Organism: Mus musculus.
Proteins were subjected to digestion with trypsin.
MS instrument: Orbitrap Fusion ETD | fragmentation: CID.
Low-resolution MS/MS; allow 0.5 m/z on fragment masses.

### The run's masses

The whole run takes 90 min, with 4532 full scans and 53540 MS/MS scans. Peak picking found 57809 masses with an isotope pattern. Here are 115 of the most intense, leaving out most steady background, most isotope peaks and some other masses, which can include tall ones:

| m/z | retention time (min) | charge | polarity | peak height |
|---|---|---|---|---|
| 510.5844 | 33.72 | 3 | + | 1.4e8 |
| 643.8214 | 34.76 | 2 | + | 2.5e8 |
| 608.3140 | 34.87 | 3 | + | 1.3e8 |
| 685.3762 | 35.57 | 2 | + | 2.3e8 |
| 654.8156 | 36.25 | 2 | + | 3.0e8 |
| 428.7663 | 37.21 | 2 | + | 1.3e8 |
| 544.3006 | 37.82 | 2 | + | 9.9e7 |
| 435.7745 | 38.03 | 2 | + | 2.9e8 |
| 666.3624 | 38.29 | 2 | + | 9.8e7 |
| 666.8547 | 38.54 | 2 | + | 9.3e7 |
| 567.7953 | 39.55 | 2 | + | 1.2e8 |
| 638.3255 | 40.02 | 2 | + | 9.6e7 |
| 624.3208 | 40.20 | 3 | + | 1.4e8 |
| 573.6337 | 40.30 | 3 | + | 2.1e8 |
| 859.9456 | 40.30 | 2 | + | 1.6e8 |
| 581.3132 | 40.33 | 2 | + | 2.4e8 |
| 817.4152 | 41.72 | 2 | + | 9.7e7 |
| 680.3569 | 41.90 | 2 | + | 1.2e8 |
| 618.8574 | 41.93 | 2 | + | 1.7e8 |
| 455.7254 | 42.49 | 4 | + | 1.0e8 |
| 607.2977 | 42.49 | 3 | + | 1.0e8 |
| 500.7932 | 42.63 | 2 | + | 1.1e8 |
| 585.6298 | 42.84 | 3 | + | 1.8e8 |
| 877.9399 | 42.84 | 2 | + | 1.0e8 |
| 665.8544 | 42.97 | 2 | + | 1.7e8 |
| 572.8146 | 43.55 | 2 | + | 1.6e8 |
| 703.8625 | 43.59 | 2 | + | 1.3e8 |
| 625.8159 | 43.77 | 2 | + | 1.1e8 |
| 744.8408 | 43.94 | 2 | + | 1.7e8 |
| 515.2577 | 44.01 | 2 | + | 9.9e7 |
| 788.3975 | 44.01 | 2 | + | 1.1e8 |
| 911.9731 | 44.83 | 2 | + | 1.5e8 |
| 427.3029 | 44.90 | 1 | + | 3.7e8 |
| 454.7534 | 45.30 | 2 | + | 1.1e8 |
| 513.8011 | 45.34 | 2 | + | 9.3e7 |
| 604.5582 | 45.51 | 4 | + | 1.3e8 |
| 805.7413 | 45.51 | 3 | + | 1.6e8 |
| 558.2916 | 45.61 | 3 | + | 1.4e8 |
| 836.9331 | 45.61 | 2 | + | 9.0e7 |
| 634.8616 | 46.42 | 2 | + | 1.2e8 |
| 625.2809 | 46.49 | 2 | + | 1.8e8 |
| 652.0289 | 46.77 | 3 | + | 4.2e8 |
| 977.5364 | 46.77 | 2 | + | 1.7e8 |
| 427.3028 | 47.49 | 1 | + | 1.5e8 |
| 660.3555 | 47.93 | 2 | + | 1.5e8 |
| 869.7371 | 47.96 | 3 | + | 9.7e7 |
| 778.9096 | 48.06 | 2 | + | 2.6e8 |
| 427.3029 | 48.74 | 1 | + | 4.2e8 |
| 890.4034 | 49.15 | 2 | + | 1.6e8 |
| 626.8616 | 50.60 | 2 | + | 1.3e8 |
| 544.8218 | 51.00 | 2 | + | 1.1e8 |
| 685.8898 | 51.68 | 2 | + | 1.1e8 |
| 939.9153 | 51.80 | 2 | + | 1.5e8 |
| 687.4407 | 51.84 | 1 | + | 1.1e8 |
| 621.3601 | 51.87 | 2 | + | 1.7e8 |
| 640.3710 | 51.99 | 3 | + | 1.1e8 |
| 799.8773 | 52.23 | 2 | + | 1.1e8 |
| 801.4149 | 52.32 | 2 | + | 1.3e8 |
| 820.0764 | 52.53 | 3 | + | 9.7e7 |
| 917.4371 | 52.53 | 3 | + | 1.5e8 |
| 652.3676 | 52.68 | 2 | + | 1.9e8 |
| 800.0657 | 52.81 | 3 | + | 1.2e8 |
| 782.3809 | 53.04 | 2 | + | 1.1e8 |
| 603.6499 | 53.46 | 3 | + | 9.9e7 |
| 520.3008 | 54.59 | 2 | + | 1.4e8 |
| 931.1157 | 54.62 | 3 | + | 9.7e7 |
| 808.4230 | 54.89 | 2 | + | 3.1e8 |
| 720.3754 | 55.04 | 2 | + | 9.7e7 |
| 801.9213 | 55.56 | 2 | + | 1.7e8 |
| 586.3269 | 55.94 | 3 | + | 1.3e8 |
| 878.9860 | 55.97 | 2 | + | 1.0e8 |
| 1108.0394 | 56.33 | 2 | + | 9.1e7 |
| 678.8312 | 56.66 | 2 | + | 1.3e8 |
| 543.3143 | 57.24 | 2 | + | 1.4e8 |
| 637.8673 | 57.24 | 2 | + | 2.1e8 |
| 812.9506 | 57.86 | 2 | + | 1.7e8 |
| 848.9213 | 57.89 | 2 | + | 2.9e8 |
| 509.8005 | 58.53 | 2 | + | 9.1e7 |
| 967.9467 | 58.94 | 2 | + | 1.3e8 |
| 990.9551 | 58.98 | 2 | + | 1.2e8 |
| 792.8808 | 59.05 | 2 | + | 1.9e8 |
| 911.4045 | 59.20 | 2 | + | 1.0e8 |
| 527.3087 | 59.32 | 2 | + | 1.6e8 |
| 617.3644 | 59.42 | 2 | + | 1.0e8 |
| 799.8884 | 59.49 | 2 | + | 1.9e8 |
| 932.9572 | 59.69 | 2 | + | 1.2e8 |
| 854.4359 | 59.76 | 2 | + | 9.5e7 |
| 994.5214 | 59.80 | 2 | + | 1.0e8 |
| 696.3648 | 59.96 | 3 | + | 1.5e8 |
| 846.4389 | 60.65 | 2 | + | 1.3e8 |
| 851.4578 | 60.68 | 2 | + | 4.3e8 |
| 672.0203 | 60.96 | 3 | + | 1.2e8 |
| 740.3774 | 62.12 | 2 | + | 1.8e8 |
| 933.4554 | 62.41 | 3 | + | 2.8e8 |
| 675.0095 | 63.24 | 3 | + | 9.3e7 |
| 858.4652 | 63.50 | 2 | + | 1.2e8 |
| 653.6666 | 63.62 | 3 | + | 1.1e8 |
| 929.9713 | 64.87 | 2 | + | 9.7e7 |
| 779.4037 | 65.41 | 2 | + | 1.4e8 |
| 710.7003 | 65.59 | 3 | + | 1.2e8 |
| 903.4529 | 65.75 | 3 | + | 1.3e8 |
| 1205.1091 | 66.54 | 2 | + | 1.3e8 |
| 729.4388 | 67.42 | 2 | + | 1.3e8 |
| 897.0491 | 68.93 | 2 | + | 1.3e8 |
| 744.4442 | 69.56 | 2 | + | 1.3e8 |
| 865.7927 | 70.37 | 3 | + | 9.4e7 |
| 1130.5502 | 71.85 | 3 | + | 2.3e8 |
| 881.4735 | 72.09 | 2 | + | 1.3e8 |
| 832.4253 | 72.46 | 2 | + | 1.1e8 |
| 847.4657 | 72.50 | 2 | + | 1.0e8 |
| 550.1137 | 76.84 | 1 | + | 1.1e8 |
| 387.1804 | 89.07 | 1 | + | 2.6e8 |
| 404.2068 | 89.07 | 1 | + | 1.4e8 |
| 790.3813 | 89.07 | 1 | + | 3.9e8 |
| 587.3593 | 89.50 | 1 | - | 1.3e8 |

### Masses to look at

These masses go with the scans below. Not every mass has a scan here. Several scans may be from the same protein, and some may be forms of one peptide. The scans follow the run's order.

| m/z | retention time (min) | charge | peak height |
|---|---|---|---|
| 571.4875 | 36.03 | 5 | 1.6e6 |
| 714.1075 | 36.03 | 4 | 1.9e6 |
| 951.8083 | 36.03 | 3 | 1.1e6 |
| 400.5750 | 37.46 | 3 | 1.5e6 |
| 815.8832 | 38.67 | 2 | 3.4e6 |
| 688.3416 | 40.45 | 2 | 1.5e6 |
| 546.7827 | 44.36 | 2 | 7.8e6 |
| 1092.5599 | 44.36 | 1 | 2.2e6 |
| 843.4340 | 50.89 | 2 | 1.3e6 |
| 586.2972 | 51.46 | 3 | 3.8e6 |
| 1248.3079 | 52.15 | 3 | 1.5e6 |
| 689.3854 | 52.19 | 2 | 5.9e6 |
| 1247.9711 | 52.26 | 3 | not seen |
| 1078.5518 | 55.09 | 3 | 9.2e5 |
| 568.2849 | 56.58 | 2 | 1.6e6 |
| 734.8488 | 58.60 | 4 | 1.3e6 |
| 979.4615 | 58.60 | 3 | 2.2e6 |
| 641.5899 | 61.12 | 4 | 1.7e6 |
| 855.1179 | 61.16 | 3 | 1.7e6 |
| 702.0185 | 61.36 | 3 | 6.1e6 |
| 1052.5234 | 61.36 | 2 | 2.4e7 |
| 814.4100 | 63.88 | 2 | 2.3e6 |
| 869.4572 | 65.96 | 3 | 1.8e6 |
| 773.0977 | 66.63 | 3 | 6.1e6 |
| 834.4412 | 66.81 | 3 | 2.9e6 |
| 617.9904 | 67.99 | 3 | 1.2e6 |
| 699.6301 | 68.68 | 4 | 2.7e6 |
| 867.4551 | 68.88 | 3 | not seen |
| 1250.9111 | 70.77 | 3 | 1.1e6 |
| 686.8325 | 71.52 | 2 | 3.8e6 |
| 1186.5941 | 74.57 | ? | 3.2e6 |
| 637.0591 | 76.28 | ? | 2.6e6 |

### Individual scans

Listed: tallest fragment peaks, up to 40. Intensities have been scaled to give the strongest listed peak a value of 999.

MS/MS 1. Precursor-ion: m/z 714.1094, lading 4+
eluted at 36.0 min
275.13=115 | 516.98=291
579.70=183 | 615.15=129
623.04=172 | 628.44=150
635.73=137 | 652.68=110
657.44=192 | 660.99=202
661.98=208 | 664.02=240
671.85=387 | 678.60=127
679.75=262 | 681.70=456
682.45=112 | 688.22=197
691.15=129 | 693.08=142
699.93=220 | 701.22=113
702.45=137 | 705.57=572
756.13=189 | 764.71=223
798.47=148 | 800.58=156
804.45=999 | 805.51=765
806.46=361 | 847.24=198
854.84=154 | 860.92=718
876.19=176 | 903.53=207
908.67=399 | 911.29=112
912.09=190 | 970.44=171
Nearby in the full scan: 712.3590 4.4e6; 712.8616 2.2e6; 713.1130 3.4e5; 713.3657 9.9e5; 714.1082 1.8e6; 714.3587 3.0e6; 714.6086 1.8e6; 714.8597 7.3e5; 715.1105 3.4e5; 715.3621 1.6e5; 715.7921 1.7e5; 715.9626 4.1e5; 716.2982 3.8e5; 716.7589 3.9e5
Candidate: MPSKPGEDFEHAALVPDTSKTPQDKK [secure, 99%]
Protein: Microtubule-associated protein 2 (Map2, P20357)
Ions assigned: y2 275.13; y9 2+ 516.98; y5 615.15; y11 2+ 623.04; b11 2+ 628.44; b12 2+ 664.02; y14 2+ 764.71; y22 3+ 804.45; b17 2+ 911.29

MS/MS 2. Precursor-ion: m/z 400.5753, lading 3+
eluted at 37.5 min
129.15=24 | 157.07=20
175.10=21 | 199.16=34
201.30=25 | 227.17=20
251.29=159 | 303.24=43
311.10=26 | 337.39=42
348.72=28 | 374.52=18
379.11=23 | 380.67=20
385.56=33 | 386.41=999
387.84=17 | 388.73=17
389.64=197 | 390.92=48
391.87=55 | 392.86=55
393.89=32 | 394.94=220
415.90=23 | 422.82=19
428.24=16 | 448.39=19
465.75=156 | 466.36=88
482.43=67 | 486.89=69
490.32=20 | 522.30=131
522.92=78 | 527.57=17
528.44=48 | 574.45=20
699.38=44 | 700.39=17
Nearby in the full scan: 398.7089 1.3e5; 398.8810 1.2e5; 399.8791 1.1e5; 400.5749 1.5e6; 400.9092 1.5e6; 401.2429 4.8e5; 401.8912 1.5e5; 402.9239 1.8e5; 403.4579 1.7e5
Candidate: [+43.0058]-LIKEGDVVKR [probable, 85%] / other [outside chance, 15%]
Protein: ATP synthase F(1) complex subunit alpha, mitochondrial (Atp5f1a, Q03265)
Ions assigned: a1 129.15; y1 175.10; y4 2+ 251.29; y2 303.24; y6 2+ 337.39; precursor-H2O 3+ 394.94; y8 2+ 465.75; y9 2+ 522.30; b6 699.38; b6 iso1 700.39

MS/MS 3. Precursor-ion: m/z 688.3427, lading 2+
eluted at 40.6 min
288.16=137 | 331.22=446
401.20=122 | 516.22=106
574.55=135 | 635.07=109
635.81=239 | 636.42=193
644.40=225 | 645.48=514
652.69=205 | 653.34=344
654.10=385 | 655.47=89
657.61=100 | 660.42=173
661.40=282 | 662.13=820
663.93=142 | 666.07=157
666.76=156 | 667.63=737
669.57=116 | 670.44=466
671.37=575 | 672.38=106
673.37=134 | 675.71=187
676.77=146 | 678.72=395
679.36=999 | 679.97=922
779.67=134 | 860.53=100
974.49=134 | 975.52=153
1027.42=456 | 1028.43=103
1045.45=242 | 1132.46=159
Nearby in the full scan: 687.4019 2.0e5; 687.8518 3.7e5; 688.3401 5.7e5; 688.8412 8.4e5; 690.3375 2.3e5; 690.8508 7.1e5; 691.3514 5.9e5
Candidate: no confident match

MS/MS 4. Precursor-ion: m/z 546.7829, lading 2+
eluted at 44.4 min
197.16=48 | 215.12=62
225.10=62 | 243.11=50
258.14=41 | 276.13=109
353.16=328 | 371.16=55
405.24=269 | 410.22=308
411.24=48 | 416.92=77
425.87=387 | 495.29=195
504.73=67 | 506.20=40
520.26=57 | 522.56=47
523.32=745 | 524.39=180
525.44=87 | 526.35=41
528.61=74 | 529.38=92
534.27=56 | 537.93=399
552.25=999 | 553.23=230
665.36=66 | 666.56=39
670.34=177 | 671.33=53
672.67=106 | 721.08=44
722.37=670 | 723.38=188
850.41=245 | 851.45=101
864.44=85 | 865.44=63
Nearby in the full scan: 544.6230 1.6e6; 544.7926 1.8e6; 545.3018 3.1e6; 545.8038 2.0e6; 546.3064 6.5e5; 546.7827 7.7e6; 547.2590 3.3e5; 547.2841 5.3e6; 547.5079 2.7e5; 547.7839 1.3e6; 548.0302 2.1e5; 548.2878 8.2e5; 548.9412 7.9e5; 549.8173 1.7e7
Candidate: EIQGLFEEK [secure, 99%]
Protein: Microtubule-associated protein 2 (Map2, P20357)
Ions assigned: a2 215.12; b2-H2O 225.10; b2 243.11; y2-H2O 258.14; y2 276.13; b3-H2O 353.16; b3 371.16; y3 405.24; b4-H2O 410.22; y7 2+ 425.87; b5-H2O 523.32; b5-H2O iso1 524.39; y4-H2O 534.27; precursor-H2O 2+ 537.93; y4 552.25; y4 iso1 553.23; y5 665.36; b6-H2O 670.34; y6 722.37; y6 iso1 723.38; y7 850.41; y7 iso1 851.45

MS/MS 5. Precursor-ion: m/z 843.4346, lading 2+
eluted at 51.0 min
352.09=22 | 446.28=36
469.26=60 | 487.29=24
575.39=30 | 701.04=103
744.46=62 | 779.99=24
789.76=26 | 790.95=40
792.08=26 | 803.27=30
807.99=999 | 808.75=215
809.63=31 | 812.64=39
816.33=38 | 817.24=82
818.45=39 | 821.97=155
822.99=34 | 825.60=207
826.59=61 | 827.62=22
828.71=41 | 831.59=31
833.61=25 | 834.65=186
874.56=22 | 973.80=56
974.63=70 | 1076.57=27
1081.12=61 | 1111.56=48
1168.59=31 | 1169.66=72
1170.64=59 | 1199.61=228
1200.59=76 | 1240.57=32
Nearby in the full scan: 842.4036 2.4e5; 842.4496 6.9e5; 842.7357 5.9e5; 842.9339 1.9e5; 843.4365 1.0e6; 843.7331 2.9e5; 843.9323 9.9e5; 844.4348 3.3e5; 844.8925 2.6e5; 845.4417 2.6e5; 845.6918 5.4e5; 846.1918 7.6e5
Candidate: [+43.0058]-GLSSVPEVAEVEPTTK [uncertain, 40%] / other [uncertain, 60%]
Protein: Microtubule-associated protein 2 (Map2, P20357), if the peptide is right
Ions assigned: y4 446.28; b5-H2O 469.26; b5 487.29; y5 575.39; precursor-H2O 2+ 834.65; y8 874.56; b11 1111.56; y11 1199.61; y11 iso1 1200.59; b12 1240.57

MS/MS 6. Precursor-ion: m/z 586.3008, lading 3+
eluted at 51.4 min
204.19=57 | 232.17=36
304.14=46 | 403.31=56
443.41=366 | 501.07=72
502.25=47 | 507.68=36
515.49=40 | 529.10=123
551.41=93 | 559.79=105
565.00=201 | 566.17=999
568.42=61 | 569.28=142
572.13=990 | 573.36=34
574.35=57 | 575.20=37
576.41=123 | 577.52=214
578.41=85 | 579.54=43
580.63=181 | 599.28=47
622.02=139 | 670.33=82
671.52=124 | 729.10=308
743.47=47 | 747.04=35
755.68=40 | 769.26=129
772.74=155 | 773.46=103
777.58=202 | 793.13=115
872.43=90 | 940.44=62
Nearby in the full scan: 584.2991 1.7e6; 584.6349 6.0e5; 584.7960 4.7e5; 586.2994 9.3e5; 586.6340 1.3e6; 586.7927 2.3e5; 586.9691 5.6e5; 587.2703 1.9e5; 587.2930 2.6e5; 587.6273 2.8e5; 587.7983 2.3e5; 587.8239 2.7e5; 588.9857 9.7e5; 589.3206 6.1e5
Candidate: [+43.0058]-EKDVLEDIPRWEGK [probable, 85%] / other [outside chance, 15%]
Protein: Microtubule-associated protein 2 (Map2, P20357)
Ions assigned: y2 204.19; y7 2+ 443.41; b4 515.49; y13 3+ 529.10; precursor-H2O 3+ 580.63; y10 2+ 622.02; y11 2+ 671.52; y12 2+ 729.10; b12 2+ 777.58; y13 2+ 793.13; b7 872.43

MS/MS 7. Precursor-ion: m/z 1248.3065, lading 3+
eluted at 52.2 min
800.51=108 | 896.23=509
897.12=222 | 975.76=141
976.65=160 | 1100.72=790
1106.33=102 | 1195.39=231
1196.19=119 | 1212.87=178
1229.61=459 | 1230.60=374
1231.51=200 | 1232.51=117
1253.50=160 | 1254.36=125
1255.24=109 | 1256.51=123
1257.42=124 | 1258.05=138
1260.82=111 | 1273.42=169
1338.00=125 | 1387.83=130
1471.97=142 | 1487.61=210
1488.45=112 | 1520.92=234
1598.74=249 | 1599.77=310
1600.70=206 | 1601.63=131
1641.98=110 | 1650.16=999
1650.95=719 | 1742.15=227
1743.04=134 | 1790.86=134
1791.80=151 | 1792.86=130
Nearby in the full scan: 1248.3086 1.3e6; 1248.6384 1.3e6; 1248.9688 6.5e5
Candidate: GLSSVPEVAEVEPTTKADQ[+0.9840]GLDFAATKAEPSQLDIK [uncertain, 45%] / GLSSVPEVAEVEPTTKADQGLDFAATKAEPSQLDIK isolated at M+1 [outside chance, 25%] / GLSSVPEVAEVEPTTKADQGLDFAATKAEPSQ[+0.9840]LDIK [outside chance, 5%] / other [outside chance, 25%]
Protein: Microtubule-associated protein 2 (Map2, P20357), if the peptide is right
Ions assigned, assuming the first: y7 800.51; y31 3+ 1100.72; y11 1229.61; y11 iso1 1230.60; b25 2+ 1258.05; y25 2+ 1338.00; y26 2+ 1387.83; y28 2+ 1487.61; b30 2+ 1520.92; y31 2+ 1650.16

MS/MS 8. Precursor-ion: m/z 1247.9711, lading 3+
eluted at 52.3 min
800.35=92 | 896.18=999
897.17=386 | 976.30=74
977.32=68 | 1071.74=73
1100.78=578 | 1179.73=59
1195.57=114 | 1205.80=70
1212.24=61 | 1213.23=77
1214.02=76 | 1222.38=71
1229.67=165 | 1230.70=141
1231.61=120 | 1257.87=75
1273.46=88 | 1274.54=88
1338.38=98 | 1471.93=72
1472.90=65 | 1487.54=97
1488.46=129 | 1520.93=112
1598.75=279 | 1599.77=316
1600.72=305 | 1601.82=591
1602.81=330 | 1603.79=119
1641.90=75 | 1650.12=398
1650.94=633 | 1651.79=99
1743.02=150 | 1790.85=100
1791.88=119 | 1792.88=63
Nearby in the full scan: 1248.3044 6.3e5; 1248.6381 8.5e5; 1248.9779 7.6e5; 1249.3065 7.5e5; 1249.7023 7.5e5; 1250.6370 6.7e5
Candidate: GLSSVPEVAEVEPTTKADQGLDFAATKAEPSQLDIK [uncertain, 60%] / other [uncertain, 40%]
Protein: Microtubule-associated protein 2 (Map2, P20357), if the peptide is right
Ions assigned: y7 800.35; b12-H2O 1179.73; y11 1229.67; y11 iso1 1230.70; y24 2+ 1273.46; b29 2+ 1471.93; y28 2+ 1487.54; y31 2+ 1650.12; y33 2+ 1743.02

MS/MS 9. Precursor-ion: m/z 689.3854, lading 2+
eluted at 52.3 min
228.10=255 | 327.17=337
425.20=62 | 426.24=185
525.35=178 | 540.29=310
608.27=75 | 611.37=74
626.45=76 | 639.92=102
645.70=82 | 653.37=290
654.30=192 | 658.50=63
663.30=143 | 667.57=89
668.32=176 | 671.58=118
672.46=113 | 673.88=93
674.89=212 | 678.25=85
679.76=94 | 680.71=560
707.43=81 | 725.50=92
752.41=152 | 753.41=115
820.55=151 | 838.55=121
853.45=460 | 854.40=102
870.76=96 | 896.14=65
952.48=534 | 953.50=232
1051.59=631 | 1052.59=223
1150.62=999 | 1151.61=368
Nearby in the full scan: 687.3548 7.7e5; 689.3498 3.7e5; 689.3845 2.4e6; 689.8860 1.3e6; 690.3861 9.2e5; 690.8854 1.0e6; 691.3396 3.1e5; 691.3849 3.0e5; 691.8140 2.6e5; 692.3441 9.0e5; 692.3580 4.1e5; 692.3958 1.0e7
Candidate: VQVVVTVLDYDK [secure, 99%]
Protein: Synaptotagmin-1 (Syt1, P46096) (or a close relative)
Ions assigned: b2 228.10; b3 327.17; y3 425.20; b4 426.24; b5 525.35; y4 540.29; b6-H2O 608.27; b6 626.45; y11 2+ 639.92; y5 653.37; precursor-H2O 2+ 680.71; b7-H2O 707.43; b7 725.50; y6 752.41; b8-H2O 820.55; b8 838.55; y7 853.45; y7 iso1 854.40; y8 952.48; y9 1051.59; y9 iso1 1052.59; y10 1150.62; y10 iso1 1151.61

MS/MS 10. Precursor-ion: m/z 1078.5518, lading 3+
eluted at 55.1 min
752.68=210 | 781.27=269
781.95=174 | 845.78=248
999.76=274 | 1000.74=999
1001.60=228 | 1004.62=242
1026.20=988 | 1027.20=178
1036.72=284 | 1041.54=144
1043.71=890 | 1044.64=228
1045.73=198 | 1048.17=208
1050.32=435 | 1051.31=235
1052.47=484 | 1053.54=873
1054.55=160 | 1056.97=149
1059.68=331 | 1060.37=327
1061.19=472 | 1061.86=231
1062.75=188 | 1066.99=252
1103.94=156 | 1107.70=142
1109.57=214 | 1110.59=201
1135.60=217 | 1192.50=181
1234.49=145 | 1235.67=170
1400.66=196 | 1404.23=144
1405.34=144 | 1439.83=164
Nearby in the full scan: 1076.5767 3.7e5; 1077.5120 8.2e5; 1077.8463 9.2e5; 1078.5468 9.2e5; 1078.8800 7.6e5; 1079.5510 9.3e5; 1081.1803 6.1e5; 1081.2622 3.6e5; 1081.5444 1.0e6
Candidate: YASIC[+57.0215]QQNGIVPIVEPE[+57.0215]ILPDGDHDLKR [outside chance, 10%] / YASIC[+57.0215]QQNGIVPIVEPEILPDGDH[+57.0215]DLKR [outside chance, 10%] / YASIC[+57.0215]QQNGIVPIVE[+57.0215]PEILPDGDHDLKR [outside chance, 10%] / other [favoured, 70%]
Protein: Fructose-bisphosphate aldolase A (Aldoa, P05064) (or a close relative), if the peptide is right
Ions assigned, assuming the first: y14 2+ 845.78; y17 2+ or y26 3+ 1000.74; b18-H2O 2+ 1026.20; y18 2+ 1050.32; y9 1052.47; b10 1135.60; y21 2+ 1192.50; b11 1234.49; y24 2+ or b25-H2O 2+ 1400.66

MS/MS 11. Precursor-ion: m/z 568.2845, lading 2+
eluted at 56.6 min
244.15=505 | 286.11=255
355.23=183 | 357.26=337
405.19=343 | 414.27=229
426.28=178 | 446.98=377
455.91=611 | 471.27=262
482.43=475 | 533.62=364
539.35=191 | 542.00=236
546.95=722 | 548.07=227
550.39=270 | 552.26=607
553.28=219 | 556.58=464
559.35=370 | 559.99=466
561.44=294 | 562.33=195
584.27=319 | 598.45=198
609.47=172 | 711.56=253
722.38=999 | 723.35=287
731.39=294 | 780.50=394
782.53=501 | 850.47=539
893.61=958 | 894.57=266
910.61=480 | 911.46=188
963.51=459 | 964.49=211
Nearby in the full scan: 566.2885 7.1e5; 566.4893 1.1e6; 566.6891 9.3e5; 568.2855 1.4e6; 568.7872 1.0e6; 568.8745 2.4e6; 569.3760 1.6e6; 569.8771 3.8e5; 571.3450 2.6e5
Relative to scan 4, the neutral mass is about 43.00 Da heavier. Recurring here: scan 4's y3, y4, y6 and y7. Shifted by that mass: that scan's b2 to 286.11, b3 to 414.27.
Candidate: [+43.0058]-EIQGLFEEK [probable, 90%]
Protein: Microtubule-associated protein 2 (Map2, P20357)
Ions assigned: b2 286.11; y3 405.19; b3 414.27; b4 471.27; y8 2+ 482.43; y4 552.26; y4 iso1 553.28; precursor-H2O 2+ 559.35; b5 584.27; y6 722.38; y6 iso1 723.35; b6 731.39; y7 850.47; y8 963.51; y8 iso1 964.49

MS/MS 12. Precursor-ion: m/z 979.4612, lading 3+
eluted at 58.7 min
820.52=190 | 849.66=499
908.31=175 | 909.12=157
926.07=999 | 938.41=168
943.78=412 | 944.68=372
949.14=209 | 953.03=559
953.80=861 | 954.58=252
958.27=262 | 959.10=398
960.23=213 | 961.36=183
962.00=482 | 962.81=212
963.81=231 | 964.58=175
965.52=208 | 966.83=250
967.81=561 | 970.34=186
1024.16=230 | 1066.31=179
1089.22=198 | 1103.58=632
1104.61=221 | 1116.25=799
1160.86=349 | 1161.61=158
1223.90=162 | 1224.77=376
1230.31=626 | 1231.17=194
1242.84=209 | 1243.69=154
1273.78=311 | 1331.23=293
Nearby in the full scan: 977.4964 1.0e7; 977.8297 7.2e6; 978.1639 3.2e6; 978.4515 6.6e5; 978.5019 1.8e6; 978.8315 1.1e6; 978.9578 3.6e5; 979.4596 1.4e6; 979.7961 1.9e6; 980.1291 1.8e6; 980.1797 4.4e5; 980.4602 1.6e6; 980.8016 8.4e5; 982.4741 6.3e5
Candidate: QFDSPMPSPFHGGSFTLPLDTMKNER [probable, 90%]
Protein: Microtubule-associated protein 2 (Map2, P20357)
Ions assigned: y22 3+ 820.52; y23 3+ 849.66; b9-NH3 970.34; y18 2+ 1024.16; y9 1103.58; y9 iso1 1104.61; y20 2+ 1116.25; y22 2+ 1230.31; y23 2+ 1273.78; y24 2+ 1331.23

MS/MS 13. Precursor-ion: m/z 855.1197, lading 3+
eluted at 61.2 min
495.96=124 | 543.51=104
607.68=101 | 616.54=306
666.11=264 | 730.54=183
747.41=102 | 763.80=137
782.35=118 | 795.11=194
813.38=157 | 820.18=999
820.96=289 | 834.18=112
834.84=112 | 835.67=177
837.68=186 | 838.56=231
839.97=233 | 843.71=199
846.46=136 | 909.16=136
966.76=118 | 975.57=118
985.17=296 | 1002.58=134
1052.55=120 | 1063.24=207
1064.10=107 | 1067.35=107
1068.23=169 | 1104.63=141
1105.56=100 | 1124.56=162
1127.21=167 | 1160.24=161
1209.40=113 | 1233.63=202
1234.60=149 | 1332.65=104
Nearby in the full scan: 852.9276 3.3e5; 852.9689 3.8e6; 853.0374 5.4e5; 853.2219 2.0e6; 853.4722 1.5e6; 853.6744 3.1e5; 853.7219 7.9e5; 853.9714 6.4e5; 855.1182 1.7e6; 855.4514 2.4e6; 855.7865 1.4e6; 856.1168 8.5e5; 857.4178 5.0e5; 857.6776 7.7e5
Candidate: RPIAQWHTLQVEEEVDAMLAVK [secure, 99%]
Protein: Synaptotagmin-1 (Syt1, P46096)
Ions assigned: b8 2+ 495.96; b10 2+ 616.54; b11 2+ 666.11; y7 747.41; b13 2+ 795.11; y8 846.46; b15 2+ 909.16; b16 2+ 966.76; y9 975.57; y10 1104.63; y10 iso1 1105.56; b19 2+ 1124.56; b21 2+ 1209.40; y11 1233.63; y11 iso1 1234.60; y12 1332.65

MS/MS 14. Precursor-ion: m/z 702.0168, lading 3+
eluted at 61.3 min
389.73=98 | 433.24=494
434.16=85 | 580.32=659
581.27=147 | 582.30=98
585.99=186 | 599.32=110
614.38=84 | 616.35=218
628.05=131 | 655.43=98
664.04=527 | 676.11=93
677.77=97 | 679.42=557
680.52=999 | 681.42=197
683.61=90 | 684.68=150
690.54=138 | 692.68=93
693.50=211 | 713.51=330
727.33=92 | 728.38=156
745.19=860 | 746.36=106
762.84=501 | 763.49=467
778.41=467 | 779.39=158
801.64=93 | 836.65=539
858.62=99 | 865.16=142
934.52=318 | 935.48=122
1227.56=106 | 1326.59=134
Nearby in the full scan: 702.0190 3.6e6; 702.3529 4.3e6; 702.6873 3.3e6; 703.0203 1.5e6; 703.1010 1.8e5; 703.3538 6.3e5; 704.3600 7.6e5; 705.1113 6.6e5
Candidate: GMSLNLEPDNVGVVVFGNDK [secure, 99%]
Protein: ATP synthase F(1) complex subunit alpha, mitochondrial (Atp5f1a, Q03265)
Ions assigned: y7 2+ 389.73; y4 433.24; y4 iso1 434.16; y5 580.32; y5 iso1 581.27; b11 2+ 585.99; b6-NH3 599.32; b12 2+ 614.38; b6 616.35; b13 2+ 664.04; y6 679.42; y13 2+ 680.52; b14 2+ 713.51; b7-H2O 727.33; b7-NH3 728.38; y14 2+ 745.19; b15 2+ 762.84; y7 778.41; y7 iso1 779.39; y15 2+ 801.64; b16 2+ 836.65; y16 2+ 858.62; b17 2+ 865.16; y9 934.52; y9 iso1 935.48; b12 1227.56; b13 1326.59

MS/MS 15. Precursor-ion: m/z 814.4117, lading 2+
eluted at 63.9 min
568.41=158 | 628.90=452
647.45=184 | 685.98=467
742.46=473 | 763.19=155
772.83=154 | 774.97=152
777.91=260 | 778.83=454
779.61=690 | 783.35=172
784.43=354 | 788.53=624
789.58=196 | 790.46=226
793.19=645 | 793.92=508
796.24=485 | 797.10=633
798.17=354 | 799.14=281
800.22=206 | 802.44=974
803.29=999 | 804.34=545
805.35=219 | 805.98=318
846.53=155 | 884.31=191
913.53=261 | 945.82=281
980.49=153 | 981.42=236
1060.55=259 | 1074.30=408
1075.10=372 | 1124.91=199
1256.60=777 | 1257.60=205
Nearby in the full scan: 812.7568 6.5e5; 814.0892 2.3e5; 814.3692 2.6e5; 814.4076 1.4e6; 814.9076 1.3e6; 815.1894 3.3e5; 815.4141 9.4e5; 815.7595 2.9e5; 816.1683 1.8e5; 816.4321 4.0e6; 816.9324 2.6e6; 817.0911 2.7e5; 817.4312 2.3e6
Candidate: [+43.0058]-TLNPVFNEQFTFK [favoured, 80%] / other [outside chance, 20%]
Protein: Synaptotagmin-1 (Syt1, P46096), if the peptide is right
Ions assigned: b5 568.41; y10 2+ 628.90; y11 2+ 685.98; y12 2+ 742.46; y7 913.53; y8 1060.55; y10 1256.60; y10 iso1 1257.60

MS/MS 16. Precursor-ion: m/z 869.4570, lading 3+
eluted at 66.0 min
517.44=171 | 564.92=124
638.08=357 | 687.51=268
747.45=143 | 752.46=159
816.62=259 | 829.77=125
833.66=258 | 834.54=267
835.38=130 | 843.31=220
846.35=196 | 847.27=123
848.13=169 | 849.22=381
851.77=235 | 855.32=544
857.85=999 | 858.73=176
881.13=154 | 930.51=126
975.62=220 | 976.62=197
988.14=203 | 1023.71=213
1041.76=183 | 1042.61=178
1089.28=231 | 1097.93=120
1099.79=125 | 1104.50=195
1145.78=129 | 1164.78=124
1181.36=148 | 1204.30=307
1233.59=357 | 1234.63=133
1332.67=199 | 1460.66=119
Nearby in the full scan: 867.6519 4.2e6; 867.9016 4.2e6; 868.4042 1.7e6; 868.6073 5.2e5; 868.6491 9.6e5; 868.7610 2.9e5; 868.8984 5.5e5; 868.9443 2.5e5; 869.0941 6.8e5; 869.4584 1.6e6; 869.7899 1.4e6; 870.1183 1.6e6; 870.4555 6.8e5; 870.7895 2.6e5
Candidate: [+43.0058]-RPIAQWHTLQVEEEVDAMLAVK [uncertain, 45%] / other [uncertain, 55%]
Protein: Synaptotagmin-1 (Syt1, P46096), if the peptide is right
Ions assigned: b8 2+ 517.44; b10 2+ 638.08; b11 2+ 687.51; y7 747.45; b13 2+ 816.62; y8 846.35; y8 iso1 847.27; b14 2+ 881.13; b15 2+ 930.51; y9 975.62; b16 2+ 988.14; b17 2+ 1023.71; b18 2+ 1089.28; y10 1104.50; b19 2+ 1145.78; b20 2+ 1181.36; y21 2+ 1204.30; y11 1233.59; y11 iso1 1234.63; y12 1332.67; y13 1460.66

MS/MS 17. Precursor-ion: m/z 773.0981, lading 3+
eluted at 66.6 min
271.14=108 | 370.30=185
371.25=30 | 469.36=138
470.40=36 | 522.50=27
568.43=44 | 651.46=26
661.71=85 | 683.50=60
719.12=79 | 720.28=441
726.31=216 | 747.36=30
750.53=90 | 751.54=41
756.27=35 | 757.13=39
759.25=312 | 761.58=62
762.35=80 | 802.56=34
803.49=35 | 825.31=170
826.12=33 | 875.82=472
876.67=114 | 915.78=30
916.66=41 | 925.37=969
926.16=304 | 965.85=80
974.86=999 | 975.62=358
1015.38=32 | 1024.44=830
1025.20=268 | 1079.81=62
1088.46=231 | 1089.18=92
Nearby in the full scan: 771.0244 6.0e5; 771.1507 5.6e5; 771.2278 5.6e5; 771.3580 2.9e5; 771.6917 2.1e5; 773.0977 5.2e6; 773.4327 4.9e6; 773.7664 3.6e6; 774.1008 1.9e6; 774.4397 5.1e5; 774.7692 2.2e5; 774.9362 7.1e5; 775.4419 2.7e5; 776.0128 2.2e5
Candidate: [+43.0058]-VQVVVTVLDYDKIGKNDAIGK [probable, 85%] / other [outside chance, 15%]
Protein: Synaptotagmin-1 (Syt1, P46096)
Ions assigned: b2 271.14; b3 370.30; b4 469.36; b4 iso1 470.40; y10 2+ 522.50; b5 568.43; b6-H2O 651.46; y12 2+ 661.71; y13 2+ 719.12; b7-H2O 750.53; y8 802.56; y15 2+ 825.31; y16 2+ 875.82; y9 915.78; y17 2+ 925.37; b17 2+ or y18-H2O 2+ 965.85; y18 2+ 974.86; y19 2+ 1024.44; y20 2+ 1088.46

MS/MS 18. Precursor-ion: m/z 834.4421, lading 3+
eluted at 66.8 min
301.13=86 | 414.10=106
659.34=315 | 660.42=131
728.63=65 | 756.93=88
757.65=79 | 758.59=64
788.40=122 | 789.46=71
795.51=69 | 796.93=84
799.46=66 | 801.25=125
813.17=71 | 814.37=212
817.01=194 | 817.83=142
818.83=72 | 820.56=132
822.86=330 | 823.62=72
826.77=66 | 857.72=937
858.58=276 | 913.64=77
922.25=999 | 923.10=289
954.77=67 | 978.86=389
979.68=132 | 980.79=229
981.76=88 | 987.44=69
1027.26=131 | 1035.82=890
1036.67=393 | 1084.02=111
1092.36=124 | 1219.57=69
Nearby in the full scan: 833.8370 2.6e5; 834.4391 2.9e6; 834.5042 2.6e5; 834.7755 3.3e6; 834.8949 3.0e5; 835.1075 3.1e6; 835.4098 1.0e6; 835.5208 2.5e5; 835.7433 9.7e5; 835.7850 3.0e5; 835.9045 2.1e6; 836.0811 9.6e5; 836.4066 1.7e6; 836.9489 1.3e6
Candidate: [+43.0058]-GMSLNLEPDNVGVVVFGNDKLIK [outside chance, 35%] / other [favoured, 65%]
Protein: ATP synthase F(1) complex subunit alpha, mitochondrial (Atp5f1a, Q03265), if the peptide is right
Ions assigned: b3-H2O 301.13; b4-H2O 414.10; b6 659.34; b6 iso1 660.42; y20 3+ 728.63; y21 3+ 757.65; b7 788.40; b7 iso1 789.46; y22 3+ 801.25; y16 2+ 857.72; y17 2+ 922.25; y18 2+ 978.86; y19 2+ 1035.82; y20 2+ 1092.36

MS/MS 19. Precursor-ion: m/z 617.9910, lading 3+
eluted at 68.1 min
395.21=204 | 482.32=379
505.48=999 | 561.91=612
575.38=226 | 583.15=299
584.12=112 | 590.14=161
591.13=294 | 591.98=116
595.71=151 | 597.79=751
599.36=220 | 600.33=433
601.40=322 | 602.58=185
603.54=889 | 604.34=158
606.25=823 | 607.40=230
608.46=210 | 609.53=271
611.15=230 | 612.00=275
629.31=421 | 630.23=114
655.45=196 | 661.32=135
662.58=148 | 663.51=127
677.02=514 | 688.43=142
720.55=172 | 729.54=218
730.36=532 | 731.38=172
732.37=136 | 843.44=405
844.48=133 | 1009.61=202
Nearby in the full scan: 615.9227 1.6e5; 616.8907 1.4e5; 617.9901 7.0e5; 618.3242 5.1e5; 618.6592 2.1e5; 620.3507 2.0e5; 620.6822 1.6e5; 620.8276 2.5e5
Candidate: [+43.0058]-C[+57.0215]PLLKPWALTFSYGR [outside chance, 35%] / other [favoured, 65%]
Protein: Fructose-bisphosphate aldolase A (Aldoa, P05064), if the peptide is right
Ions assigned: y3 395.21; y4 482.32; b8 2+ 505.48; b9 2+ 561.91; y10 2+ 599.36; b10-H2O 2+ 603.54; y5 629.31; y5 iso1 630.23; b5 655.45; b11-H2O 2+ 677.02; b12 2+ 729.54; y6 730.36; y6 iso1 731.38; y7 843.44; y7 iso1 844.48; b8 1009.61

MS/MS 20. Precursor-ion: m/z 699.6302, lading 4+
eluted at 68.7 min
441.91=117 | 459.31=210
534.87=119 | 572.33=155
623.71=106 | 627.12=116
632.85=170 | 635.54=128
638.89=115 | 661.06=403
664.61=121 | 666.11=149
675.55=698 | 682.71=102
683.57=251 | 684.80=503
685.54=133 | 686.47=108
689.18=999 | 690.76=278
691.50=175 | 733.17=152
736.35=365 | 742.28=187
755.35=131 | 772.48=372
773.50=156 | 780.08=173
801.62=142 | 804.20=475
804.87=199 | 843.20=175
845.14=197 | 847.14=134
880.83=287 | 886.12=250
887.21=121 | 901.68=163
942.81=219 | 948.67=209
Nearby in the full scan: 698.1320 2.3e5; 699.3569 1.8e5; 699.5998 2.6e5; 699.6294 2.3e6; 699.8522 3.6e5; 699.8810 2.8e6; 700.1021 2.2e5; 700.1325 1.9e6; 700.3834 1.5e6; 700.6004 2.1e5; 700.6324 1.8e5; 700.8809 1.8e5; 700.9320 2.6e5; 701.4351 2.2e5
Candidate: [+43.0058]-ITKFENAFLSHVISQHQSLLGNIR [favoured, 65%] / other [outside chance, 35%]
Protein: ATP synthase F(1) complex subunit alpha, mitochondrial (Atp5f1a, Q03265), if the peptide is right
Ions assigned: y4 459.31; y5 572.33; b17 3+ 675.55; y12 2+ 683.57; y6 685.54; y13 2+ 733.17; y20 3+ or y7-NH3 755.35; y7 772.48; y7 iso1 773.50; y14 2+ 801.62; y21 3+ 804.20; y15 2+ 845.14; y16 2+ 901.68; b16 2+ 948.67

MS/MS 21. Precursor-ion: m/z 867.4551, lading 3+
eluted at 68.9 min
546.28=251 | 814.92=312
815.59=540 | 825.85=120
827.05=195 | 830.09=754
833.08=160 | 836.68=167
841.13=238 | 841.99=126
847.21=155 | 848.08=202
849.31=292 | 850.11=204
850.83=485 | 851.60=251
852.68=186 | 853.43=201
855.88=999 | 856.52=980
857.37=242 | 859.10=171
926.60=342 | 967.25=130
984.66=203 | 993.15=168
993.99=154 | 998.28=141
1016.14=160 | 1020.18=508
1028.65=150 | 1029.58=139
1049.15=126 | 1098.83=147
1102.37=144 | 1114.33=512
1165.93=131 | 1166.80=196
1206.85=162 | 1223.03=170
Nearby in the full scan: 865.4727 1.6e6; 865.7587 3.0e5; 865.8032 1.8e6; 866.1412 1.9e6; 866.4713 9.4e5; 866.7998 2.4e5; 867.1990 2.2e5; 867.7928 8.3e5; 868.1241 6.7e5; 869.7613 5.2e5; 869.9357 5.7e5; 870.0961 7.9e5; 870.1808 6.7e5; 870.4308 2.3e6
Candidate: none found

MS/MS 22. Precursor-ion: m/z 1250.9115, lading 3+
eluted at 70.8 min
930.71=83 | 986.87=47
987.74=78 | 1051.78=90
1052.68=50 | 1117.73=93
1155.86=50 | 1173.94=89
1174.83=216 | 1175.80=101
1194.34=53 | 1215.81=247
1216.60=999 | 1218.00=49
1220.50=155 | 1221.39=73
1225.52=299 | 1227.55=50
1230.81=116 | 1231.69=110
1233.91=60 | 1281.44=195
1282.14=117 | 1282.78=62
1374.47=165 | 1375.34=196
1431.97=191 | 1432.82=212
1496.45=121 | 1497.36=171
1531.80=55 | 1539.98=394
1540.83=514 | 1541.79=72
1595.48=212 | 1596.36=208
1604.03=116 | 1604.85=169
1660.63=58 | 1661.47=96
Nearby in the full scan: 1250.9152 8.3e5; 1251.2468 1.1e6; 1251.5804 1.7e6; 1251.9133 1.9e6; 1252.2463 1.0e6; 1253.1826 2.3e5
Candidate: ATDGSLQSEDWTLNMEIC[+57.0215]DIINETEEGPKDAIR [probable, 90%]
Protein: TOM1-like protein 2 (Tom1l2, Q5SRX1)
Ions assigned: y16 2+ 930.71; y17 2+ 986.87; y18 2+ 1051.78; y20 2+ 1173.94; y21 2+ 1230.81; y22 2+ 1281.44; y23 2+ 1374.47; y24 2+ 1431.97; y25 2+ 1496.45; y26 2+ 1539.98; y27 2+ 1604.03; y28 2+ 1660.63

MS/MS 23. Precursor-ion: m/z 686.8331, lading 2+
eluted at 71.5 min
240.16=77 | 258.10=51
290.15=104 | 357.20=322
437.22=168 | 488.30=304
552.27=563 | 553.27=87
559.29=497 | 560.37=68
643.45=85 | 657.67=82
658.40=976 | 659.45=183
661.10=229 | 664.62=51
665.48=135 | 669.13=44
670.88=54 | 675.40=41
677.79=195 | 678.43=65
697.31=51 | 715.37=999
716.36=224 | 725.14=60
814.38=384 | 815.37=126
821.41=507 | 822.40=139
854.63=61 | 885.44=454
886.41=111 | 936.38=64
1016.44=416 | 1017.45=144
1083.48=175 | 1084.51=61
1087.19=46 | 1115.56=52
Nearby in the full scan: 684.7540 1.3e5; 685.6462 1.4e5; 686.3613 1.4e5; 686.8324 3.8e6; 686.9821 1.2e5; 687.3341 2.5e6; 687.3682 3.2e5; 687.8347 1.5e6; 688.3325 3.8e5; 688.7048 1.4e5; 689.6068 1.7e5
Candidate: [+43.0058]-TLVMAVYDFDR [probable, 90%]
Protein: Synaptotagmin-1 (Syt1, P46096)
Ions assigned: b2-H2O 240.16; b2 258.10; y2 290.15; b3 357.20; y3 437.22; b4 488.30; y4 552.27; y4 iso1 553.27; b5 559.29; b5 iso1 560.37; b6 658.40; b6 iso1 659.45; precursor-H2O 2+ 677.79; y5-H2O 697.31; y5 715.37; y5 iso1 716.36; y6 814.38; y6 iso1 815.37; b7 821.41; b7 iso1 822.40; y7 885.44; y7 iso1 886.41; b8 936.38; y8 1016.44; y8 iso1 1017.45; b9 1083.48; b9 iso1 1084.51; y9 1115.56

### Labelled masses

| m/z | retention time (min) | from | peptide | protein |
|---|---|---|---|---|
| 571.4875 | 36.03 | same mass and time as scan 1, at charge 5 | MPSKPGEDFEHAALVPDTSKTPQDKK | Map2 |
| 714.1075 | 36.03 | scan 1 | MPSKPGEDFEHAALVPDTSKTPQDKK | Map2 |
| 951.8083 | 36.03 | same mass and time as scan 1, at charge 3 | MPSKPGEDFEHAALVPDTSKTPQDKK | Map2 |
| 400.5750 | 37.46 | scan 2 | [+43.0058]-LIKEGDVVKR | Atp5f1a |
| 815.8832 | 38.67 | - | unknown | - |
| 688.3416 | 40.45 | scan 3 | unknown | - |
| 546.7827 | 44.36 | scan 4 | EIQGLFEEK | Map2 |
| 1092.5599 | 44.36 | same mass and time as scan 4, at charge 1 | EIQGLFEEK | Map2 |
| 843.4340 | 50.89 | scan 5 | [+43.0058]-GLSSVPEVAEVEPTTK (only a guess) | Map2, if the peptide is right |
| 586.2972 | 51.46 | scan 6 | [+43.0058]-EKDVLEDIPRWEGK | Map2 |
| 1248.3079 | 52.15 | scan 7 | GLSSVPEVAEVEPTTKADQ[+0.9840]GLDFAATKAEPSQLDIK (only a guess) | Map2, if the peptide is right |
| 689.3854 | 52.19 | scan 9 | VQVVVTVLDYDK | Syt1 (or a close relative) |
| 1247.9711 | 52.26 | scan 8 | GLSSVPEVAEVEPTTKADQGLDFAATKAEPSQLDIK (uncertain) | Map2, if the peptide is right |
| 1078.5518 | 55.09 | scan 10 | YASIC[+57.0215]QQNGIVPIVEPE[+57.0215]ILPDGDHDLKR (only a guess) | Aldoa (or a close relative), if the peptide is right |
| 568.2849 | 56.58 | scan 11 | [+43.0058]-EIQGLFEEK | Map2 |
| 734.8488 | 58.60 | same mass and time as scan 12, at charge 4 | QFDSPMPSPFHGGSFTLPLDTMKNER | Map2 |
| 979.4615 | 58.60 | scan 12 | QFDSPMPSPFHGGSFTLPLDTMKNER | Map2 |
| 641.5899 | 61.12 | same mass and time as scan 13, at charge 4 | RPIAQWHTLQVEEEVDAMLAVK | Syt1 |
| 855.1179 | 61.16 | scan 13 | RPIAQWHTLQVEEEVDAMLAVK | Syt1 |
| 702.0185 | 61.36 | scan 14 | GMSLNLEPDNVGVVVFGNDK | Atp5f1a |
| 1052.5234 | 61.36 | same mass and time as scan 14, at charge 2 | GMSLNLEPDNVGVVVFGNDK | Atp5f1a |
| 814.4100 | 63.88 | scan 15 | [+43.0058]-TLNPVFNEQFTFK (uncertain) | Syt1, if the peptide is right |
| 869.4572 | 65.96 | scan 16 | [+43.0058]-RPIAQWHTLQVEEEVDAMLAVK (only a guess) | Syt1, if the peptide is right |
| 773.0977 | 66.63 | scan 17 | [+43.0058]-VQVVVTVLDYDKIGKNDAIGK | Syt1 |
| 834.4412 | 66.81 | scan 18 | [+43.0058]-GMSLNLEPDNVGVVVFGNDKLIK (only a guess) | Atp5f1a, if the peptide is right |
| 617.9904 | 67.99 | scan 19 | [+43.0058]-C[+57.0215]PLLKPWALTFSYGR (only a guess) | Aldoa, if the peptide is right |
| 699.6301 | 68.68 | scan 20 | [+43.0058]-ITKFENAFLSHVISQHQSLLGNIR (uncertain) | Atp5f1a, if the peptide is right |
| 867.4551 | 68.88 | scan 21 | unknown | - |
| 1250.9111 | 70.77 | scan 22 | ATDGSLQSEDWTLNMEIC[+57.0215]DIINETEEGPKDAIR | Tom1l2 |
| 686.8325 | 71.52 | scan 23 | [+43.0058]-TLVMAVYDFDR | Syt1 |
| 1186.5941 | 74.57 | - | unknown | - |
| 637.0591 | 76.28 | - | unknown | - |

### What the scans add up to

- Scans 1, 4, 6, 11 and 12: 4 peptides of Microtubule-associated protein 2 (Map2, P20357). These scans cover residues 184-209, 292-331 and 530-538 of its 1828 residues. Scans 5, 7 and 8 may belong here too.
- Scans 2 and 14: 2 peptides of ATP synthase F(1) complex subunit alpha, mitochondrial (Atp5f1a, Q03265). These scans cover residues 104-133 of its 553 residues. Scans 18 and 20 may belong here too.
- Scans 9, 13, 17 and 23: 4 peptides of Synaptotagmin-1 (Syt1, P46096). These scans cover residues 223-233, 355-375 and 399-420 of its 421 residues. 1 of the peptides could also come from a close relative. Scans 15 and 16 may belong here too.